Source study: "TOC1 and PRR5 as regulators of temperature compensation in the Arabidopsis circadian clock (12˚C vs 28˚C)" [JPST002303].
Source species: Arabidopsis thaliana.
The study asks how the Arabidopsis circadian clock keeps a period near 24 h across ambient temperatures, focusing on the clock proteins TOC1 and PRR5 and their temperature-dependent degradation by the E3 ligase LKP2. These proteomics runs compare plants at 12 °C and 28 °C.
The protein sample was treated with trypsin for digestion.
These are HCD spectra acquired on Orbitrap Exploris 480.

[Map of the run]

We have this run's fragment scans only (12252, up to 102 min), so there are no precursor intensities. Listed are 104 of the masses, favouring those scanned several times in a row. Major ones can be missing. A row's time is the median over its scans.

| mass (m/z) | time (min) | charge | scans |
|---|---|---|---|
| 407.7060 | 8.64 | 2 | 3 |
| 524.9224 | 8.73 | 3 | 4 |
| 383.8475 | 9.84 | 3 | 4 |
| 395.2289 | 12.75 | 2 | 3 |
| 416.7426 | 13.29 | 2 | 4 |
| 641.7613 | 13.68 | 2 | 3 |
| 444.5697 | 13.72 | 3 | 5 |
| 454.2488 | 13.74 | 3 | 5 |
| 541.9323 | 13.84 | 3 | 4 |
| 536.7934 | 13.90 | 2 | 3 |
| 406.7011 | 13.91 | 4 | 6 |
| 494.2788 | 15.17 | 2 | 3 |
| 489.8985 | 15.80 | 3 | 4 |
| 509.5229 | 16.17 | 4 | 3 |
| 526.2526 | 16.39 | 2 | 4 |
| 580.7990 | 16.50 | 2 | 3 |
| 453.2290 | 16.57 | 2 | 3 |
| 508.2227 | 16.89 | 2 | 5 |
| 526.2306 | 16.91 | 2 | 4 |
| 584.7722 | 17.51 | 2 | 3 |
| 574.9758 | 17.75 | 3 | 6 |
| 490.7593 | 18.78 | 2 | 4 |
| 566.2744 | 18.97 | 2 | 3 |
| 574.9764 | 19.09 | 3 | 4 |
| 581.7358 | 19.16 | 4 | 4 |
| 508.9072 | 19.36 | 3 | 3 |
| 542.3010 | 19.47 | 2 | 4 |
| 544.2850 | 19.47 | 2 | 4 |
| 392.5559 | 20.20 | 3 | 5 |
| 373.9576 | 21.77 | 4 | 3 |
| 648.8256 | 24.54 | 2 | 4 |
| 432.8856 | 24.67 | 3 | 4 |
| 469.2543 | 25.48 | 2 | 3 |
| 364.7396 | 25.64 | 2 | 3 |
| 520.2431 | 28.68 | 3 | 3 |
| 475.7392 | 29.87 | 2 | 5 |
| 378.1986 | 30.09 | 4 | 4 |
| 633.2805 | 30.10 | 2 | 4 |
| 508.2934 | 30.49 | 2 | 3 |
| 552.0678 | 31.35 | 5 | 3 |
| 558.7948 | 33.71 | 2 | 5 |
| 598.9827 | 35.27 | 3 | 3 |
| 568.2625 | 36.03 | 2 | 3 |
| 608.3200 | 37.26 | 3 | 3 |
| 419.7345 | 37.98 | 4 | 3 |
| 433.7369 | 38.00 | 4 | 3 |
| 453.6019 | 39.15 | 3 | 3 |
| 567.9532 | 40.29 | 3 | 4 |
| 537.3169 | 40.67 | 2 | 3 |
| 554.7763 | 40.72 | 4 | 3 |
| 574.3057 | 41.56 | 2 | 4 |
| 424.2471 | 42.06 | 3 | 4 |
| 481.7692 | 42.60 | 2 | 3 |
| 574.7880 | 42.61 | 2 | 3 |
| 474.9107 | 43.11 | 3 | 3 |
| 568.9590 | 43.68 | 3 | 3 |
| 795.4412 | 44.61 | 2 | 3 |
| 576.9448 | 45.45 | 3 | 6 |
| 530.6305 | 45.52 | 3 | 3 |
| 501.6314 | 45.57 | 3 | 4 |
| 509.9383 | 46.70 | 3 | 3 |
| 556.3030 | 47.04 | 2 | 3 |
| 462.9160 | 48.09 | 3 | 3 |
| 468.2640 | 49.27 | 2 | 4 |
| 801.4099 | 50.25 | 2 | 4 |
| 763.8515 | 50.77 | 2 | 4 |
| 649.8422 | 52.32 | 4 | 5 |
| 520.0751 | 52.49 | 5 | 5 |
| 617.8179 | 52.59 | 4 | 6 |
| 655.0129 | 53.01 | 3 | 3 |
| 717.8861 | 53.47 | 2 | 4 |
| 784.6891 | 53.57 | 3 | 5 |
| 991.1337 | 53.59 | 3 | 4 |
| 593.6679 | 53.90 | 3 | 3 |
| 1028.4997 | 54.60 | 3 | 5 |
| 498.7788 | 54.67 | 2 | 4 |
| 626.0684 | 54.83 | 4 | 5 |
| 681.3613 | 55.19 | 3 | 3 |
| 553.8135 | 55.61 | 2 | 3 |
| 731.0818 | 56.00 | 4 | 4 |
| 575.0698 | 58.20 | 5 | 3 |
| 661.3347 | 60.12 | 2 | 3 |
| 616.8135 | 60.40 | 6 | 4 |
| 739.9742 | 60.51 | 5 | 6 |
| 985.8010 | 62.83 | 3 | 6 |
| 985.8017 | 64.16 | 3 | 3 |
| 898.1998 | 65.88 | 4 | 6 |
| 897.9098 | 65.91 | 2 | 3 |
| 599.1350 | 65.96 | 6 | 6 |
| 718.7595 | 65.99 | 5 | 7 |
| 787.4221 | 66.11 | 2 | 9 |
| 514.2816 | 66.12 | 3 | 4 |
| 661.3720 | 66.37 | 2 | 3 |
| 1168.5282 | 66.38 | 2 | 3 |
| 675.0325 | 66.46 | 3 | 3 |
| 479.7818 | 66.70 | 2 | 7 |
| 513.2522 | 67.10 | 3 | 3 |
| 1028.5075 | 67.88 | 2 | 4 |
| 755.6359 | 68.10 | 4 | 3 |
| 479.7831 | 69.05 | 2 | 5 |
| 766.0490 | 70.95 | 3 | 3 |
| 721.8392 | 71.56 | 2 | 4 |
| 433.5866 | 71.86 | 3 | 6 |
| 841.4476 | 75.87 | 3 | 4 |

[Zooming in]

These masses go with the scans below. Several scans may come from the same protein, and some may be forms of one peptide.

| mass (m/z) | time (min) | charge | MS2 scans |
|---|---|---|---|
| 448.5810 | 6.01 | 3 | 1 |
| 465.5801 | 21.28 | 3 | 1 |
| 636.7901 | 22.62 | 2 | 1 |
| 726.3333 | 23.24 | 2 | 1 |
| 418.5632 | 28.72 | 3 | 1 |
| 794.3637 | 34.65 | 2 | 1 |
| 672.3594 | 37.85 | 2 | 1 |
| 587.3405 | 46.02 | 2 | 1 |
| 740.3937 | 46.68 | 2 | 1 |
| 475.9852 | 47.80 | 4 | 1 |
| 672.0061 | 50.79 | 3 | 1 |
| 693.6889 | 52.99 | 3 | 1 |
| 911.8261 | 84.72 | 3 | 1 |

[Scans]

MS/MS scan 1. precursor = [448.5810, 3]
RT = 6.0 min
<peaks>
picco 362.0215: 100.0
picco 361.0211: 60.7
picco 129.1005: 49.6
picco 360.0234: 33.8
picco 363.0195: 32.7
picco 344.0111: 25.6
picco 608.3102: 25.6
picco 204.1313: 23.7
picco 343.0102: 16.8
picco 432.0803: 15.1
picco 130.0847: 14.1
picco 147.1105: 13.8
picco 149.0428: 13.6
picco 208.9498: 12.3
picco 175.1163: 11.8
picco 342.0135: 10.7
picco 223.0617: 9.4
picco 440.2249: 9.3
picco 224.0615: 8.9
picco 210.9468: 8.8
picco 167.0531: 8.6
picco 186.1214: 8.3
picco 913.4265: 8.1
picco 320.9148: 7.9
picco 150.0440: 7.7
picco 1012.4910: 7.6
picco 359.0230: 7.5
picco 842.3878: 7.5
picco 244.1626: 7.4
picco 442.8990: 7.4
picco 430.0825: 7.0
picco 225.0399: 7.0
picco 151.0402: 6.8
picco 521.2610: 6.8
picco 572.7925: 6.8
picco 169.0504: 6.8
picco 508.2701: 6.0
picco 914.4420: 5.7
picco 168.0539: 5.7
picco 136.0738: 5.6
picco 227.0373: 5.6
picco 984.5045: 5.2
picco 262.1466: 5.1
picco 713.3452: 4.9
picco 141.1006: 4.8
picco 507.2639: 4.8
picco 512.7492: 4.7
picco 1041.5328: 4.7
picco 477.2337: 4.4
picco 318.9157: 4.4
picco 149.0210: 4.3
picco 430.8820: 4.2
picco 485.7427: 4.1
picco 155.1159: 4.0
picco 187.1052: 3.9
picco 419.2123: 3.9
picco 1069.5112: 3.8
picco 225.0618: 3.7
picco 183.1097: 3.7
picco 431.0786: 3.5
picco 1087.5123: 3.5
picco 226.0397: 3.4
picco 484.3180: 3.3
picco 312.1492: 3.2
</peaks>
Assigned peaks: y1 +K = 147.1105 | y2 +G = 204.1313 | y9++ = 508.2701 | y10++ +E = 572.7925 | y11++ +A = 608.3102 | b8++ = 485.7427 | b9++ +A = 521.2610 | y1-H2O = 129.1005 | y1-NH3 = 130.0847 | y2-H2O = 186.1214 | y2-NH3 = 187.1052 | b2-NH3 = 183.1097 | b3-NH3 = 312.1492 | b8-NH3++ = 477.2337 | b9-NH3++ = 512.7492 | precursor-NH3+++ = 442.8990
Assignment: KAELQRDEAVGK 99%

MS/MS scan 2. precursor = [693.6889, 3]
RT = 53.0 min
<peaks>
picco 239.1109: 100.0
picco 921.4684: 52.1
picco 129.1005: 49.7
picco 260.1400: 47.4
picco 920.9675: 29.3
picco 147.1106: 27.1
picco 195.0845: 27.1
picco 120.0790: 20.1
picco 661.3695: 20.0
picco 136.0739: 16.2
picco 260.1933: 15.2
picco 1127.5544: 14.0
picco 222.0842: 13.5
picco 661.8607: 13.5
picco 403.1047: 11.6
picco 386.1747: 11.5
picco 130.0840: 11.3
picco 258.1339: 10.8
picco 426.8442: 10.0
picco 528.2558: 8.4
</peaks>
Assigned peaks: y1 +K = 147.1106 | y2 +L = 260.1933 | y11++ = 661.3695 | y16++ = 920.9675 | b2 +TH = 239.1109 | b3 +F = 386.1747 | y1-H2O = 129.1005 | y1-NH3 = 130.0840 | immonium F = 120.0790 | immonium Y = 136.0739 | y16++ iso1 = 921.4684
Assignment: THFEAGDDRAKEYVSLLK 90%

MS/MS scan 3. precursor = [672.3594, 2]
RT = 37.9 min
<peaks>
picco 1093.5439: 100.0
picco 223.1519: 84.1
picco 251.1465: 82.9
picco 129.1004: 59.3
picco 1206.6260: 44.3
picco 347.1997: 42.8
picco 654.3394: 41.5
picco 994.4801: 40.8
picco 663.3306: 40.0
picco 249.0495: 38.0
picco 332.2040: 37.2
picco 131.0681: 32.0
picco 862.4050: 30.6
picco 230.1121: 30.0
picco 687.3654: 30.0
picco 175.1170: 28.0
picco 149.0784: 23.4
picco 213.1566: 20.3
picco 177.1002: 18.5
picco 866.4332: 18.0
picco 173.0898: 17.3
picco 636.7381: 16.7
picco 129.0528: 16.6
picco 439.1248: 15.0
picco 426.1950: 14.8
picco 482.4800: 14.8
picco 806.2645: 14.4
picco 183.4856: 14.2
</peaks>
Assigned peaks: y1 +R = 175.1170 | y3 +AT = 347.1997 | y7 = 866.4332 | y8 +Q = 994.4801 | y9 +V = 1093.5439 | y10 +L = 1206.6260 | b2 +HL = 251.1465 | b3-H2O = 332.2040 | a2 = 223.1519 | precursor-H2O++ = 663.3306 | internal AT = 173.0898 | internal LV = 213.1566
Assignment: HLVQQYLDATR 99%

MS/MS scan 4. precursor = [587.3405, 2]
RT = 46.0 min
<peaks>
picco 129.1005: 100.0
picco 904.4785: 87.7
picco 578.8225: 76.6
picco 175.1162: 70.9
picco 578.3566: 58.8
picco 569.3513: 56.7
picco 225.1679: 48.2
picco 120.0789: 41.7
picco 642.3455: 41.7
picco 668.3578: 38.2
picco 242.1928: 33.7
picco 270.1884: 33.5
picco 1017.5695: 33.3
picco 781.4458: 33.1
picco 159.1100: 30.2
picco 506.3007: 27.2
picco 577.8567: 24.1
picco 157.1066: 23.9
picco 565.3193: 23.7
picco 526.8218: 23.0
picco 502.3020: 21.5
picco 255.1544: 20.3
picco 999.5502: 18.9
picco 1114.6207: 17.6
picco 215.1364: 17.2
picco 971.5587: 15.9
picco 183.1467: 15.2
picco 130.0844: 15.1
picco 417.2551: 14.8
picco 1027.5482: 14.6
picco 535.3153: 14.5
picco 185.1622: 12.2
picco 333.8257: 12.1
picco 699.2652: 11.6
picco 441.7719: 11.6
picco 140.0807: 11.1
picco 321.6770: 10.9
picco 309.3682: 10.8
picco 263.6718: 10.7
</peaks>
Assigned peaks: y1 +R = 175.1162 | y4 +LFA = 506.3007 | y8 = 904.4785 | y9 +I = 1017.5695 | b2 +RI = 270.1884 | b6 = 668.3578 | b7 +L = 781.4458 | b9 +FA = 999.5502 | y1-H2O = 157.1066 | a2 = 242.1928 | a9 = 971.5587 | precursor-NH3++ = 578.8225 | immonium F = 120.0789
Assignment: RIPTAELFAR 99%

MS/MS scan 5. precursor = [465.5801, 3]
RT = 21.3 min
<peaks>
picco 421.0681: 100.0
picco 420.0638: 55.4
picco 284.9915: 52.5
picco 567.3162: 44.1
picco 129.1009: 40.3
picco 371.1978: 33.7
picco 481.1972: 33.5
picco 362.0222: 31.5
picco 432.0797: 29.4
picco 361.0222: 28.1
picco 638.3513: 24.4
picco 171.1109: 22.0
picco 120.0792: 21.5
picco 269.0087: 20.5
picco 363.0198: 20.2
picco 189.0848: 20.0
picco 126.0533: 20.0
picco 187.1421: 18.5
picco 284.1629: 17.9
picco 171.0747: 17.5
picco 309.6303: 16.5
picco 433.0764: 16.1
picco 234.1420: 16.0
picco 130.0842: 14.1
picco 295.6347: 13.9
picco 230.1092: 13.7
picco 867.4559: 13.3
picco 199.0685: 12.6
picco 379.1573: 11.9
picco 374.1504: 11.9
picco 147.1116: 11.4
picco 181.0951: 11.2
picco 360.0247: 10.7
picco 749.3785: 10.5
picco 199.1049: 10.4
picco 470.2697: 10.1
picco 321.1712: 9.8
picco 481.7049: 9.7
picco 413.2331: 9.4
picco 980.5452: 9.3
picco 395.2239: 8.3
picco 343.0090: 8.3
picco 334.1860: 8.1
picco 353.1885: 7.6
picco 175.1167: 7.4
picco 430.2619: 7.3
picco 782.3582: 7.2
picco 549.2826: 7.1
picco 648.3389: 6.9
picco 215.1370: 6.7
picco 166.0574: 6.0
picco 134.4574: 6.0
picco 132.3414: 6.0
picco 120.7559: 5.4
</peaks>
Assigned peaks: y1 +K = 147.1116 | y2 +S = 234.1420 | y3 +H = 371.1978 | y4 +V = 470.2697 | y5 +P = 567.3162 | y5++ = 284.1629 | y6 +A = 638.3513 | y8 +TQ = 867.4559 | y9 +I = 980.5452 | y1-H2O = 129.1009 | y1-NH3 = 130.0842 | y3-H2O = 353.1885 | y7-NH3 = 749.3785 | b2-H2O = 199.0685 | a2 = 189.0848 | internal PVH = 334.1860 | internal PTIT = 413.2331
Assignment: ESPTITQAPVHSK 99%

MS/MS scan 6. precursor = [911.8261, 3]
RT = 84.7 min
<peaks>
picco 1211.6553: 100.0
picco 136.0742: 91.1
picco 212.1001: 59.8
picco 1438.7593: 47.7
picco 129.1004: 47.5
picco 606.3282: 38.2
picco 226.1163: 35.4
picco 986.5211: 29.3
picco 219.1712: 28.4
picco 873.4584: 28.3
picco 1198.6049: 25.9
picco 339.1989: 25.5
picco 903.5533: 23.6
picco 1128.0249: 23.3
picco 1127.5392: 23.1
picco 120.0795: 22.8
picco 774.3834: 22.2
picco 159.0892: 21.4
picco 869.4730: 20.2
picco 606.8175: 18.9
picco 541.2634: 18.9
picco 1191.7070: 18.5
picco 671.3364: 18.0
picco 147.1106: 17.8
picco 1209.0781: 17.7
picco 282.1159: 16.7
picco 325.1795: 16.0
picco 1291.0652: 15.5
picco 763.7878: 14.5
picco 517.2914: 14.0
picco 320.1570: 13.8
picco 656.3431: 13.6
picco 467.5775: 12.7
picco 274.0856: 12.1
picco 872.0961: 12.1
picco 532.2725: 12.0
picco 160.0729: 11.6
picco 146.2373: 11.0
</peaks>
Assigned peaks: y1 +K = 147.1106 | y4 +LQE = 517.2914 | y6 +QE = 774.3834 | y7 +V = 873.4584 | y10 +PQL = 1211.6553 | y10++ = 606.3282 | y12 +NL = 1438.7593 | b6 = 671.3364 | b8 +VV = 869.4730 | b11 +LTD = 1198.6049 | y1-H2O = 129.1004 | internal LPQ = 339.1989
Assignment: VAKEENVVLTDPNLPQLVQELQEK 90%

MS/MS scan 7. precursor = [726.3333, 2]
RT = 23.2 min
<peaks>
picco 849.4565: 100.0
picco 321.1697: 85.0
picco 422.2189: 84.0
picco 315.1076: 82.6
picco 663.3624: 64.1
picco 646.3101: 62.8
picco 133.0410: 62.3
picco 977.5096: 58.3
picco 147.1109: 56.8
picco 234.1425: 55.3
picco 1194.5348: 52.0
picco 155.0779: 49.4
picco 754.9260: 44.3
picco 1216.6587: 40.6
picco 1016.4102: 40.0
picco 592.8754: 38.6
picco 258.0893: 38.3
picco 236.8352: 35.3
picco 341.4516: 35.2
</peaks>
Assigned peaks: y1 +K = 147.1109 | y2 +S = 234.1425 | y3 +S = 321.1697 | y4 +T = 422.2189 | y6 +QL = 663.3624 | y8 +SV = 849.4565 | y9 +Q = 977.5096 | y12++ +PGC[Carbamidomethyl] = 646.3101 | b2 +C[Carbamidomethyl]P = 258.0893 | b3 +G = 315.1076 | a1 = 133.0410 | internal PG = 155.0779
Assignment: C[Carbamidomethyl]PGC[Carbamidomethyl]QSVQLTSSK 99%

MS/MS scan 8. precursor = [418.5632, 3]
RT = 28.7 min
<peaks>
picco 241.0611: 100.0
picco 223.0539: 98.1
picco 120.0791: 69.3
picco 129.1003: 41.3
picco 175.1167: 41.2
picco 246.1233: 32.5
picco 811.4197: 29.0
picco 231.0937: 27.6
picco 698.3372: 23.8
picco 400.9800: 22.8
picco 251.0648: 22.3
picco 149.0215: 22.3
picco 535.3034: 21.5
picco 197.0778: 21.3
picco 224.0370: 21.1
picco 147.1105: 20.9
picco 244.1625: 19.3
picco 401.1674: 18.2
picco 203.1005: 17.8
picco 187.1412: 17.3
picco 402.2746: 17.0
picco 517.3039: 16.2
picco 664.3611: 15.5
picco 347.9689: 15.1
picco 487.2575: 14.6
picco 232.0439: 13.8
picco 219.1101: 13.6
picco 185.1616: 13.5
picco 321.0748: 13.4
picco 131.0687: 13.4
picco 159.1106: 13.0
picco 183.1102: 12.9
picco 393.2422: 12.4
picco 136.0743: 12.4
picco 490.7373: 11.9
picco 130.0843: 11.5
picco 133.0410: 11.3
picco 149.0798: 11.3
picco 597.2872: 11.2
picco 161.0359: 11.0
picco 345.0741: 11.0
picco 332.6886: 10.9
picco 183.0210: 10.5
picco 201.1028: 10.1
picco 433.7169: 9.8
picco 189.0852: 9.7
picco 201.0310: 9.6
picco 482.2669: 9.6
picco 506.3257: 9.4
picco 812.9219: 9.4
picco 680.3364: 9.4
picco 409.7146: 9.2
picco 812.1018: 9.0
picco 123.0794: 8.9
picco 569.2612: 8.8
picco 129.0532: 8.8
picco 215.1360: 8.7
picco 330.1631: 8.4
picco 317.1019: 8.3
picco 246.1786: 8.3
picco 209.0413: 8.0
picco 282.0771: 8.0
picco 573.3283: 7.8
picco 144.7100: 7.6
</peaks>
Assigned peaks: y1 +K = 147.1105 | y2 +P = 244.1625 | y4 +TH = 482.2669 | y5 +D = 597.2872 | y6 +T = 698.3372 | y7 +L = 811.4197 | b2 +LT = 215.1360 | y1-H2O = 129.1003 | y1-NH3 = 130.0843 | a2 = 187.1412
Assignment: LTEVLTDTHPK 90%

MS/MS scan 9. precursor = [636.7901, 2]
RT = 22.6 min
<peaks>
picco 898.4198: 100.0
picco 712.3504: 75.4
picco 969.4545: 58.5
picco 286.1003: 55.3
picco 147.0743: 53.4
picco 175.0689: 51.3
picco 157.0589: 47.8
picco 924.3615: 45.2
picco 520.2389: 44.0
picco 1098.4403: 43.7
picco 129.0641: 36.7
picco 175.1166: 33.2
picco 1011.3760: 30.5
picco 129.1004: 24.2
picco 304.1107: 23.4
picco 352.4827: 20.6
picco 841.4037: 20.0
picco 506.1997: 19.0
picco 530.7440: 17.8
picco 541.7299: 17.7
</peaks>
Assigned peaks: y1 +R = 175.1166 | y6 = 712.3504 | y7 +E = 841.4037 | y8 +G = 898.4198 | y9 +A = 969.4545 | b2 +SS = 175.0689 | b3 +E = 304.1107 | b11 = 1098.4403 | b2-H2O = 157.0589 | b3-H2O = 286.1003 | a2 = 147.0743 | internal AG = 129.0641
Assignment: SSEAGESSYLSR 99%

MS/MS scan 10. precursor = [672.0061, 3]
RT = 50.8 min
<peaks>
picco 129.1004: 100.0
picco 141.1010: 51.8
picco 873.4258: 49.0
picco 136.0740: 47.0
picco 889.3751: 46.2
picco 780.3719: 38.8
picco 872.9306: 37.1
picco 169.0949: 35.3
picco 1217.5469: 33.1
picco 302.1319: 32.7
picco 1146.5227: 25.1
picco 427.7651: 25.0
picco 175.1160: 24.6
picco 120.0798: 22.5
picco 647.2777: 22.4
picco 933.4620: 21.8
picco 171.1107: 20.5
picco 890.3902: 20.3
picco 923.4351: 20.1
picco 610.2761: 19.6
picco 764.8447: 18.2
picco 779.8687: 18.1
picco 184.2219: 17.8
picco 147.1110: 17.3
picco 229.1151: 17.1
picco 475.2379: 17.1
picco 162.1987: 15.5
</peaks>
Assigned peaks: y1 +R = 175.1160 | y3 +NW = 475.2379 | y5 +GD = 647.2777 | y7 +NQ = 889.3751 | y9 +EK = 1146.5227 | y10 +A = 1217.5469 | y13++ +DLL = 779.8687 | y15++ +SV = 872.9306 | y16++ +T = 923.4351 | b2 +AP = 169.0949 | a2 = 141.1010 | internal SVD = 302.1319 | y15++ iso1 = 873.4258
Assignment: APTSVDLLAEKNQGDNWR 99%

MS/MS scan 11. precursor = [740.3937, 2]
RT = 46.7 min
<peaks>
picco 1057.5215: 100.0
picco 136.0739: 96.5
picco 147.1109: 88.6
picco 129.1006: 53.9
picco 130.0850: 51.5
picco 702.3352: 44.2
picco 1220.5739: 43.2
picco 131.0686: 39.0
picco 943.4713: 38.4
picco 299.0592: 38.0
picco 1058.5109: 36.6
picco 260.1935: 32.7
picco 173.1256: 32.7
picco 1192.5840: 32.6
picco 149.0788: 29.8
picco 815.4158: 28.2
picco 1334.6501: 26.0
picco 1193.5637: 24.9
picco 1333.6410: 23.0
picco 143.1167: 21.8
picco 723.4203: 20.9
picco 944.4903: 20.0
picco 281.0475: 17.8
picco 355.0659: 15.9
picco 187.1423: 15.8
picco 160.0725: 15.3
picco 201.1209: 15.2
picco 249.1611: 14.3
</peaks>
Assigned peaks: y1 +K = 147.1109 | y2 +I = 260.1935 | b2 +SI = 201.1209 | b6 = 702.3352 | b7 +L = 815.4158 | b8 +Q = 943.4713 | b9 +N = 1057.5215 | b10 +Y = 1220.5739 | y1-H2O = 129.1006 | y1-NH3 = 130.0850 | a2 = 173.1256 | a10 = 1192.5840 | immonium Y = 136.0739
Assignment: SITREDLQNYIK 99%

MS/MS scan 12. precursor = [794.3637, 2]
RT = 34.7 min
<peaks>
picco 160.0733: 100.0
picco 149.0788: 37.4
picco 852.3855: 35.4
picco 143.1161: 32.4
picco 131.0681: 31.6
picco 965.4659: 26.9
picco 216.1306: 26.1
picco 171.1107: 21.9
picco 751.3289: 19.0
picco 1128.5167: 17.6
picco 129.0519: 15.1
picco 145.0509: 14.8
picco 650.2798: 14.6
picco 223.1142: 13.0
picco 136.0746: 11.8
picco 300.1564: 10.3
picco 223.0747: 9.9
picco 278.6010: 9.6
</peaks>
Assigned peaks: y8 = 852.3855 | y9 +I = 965.4659 | b2 +AV = 171.1107 | b3 +E = 300.1564 | a2 = 143.1161 | immonium Y = 136.0746
Assignment: AVEC[Carbamidomethyl]YITTSSEAEK 90%

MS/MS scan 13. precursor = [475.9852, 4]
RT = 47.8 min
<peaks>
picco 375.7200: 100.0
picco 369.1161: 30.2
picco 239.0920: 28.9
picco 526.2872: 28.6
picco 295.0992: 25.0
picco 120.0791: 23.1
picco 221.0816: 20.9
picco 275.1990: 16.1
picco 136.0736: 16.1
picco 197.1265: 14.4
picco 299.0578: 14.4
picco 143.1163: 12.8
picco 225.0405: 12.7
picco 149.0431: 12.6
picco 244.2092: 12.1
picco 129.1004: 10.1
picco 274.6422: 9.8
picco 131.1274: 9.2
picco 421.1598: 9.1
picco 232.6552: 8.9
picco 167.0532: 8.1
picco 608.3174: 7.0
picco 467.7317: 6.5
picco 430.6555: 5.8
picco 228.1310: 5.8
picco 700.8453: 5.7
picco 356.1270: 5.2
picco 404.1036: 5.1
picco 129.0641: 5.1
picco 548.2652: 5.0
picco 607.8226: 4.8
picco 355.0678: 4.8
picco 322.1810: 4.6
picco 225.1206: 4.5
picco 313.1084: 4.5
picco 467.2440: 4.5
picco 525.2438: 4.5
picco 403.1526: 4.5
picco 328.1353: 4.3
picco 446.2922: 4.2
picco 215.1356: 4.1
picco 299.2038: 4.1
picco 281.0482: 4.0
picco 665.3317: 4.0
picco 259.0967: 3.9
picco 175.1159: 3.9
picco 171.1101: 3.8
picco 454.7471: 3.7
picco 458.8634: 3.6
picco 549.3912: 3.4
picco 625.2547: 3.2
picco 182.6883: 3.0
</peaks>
Assigned peaks: y1 +R = 175.1159 | y2 +F = 322.1810 | y4++ +PE = 274.6422 | y8++ = 526.2872 | y9++ +Y = 607.8226 | y10++ +D = 665.3317 | y11++ +A = 700.8453 | b2-H2O = 225.1206 | a2 = 215.1356 | immonium F = 120.0791 | immonium Y = 136.0736
Assignment: ELEEADYPLRHPEFR 99%

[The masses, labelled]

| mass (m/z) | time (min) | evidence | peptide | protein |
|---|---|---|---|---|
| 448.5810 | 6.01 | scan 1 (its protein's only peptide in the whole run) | KAELQRDEAVGK | hypothetical protein (A0A7G2FHA0) (rests on one peptide) |
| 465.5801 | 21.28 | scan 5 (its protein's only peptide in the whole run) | ESPTITQAPVHSK | hypothetical protein (A0A178WKB3) (rests on one peptide) |
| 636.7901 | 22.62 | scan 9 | SSEAGESSYLSR | Nucleoporin-like protein (F4K465) |
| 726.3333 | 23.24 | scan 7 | C[Carbamidomethyl]PGC[Carbamidomethyl]QSVQLTSSK | NFXL1 |
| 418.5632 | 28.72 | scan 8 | LTEVLTDTHPK | a variant or close relative of ILA |
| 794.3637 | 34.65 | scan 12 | AVEC[Carbamidomethyl]YITTSSEAEK | NFXL1 |
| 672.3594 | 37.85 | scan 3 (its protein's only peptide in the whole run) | HLVQQYLDATR | At1g49140 (rests on one peptide) |
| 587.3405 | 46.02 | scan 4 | RIPTAELFAR | MPPbeta |
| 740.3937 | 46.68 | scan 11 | SITREDLQNYIK | MPPbeta |
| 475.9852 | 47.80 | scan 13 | ELEEADYPLRHPEFR | PP2AB1 |
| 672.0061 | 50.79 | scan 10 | APTSVDLLAEKNQGDNWR | NFXL1 |
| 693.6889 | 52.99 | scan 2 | THFEAGDDRAKEYVSLLK | PSAG |
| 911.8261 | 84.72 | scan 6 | VAKEENVVLTDPNLPQLVQELQEK | NFXL1 |

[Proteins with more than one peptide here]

- Scans 4 and 11: 2 peptides of Probable mitochondrial-processing peptidase subunit beta, mitochondrial (MPPbeta, Q42290). These scans cover residues 260-271 and 474-483 of its 531 residues.
- Scans 6, 7, 10 and 12: 4 peptides of NF-X1-type zinc finger protein NFXL1 (NFXL1, Q9SY59). These scans cover residues 192-215, 257-287 and 546-559 of its 1188 residues.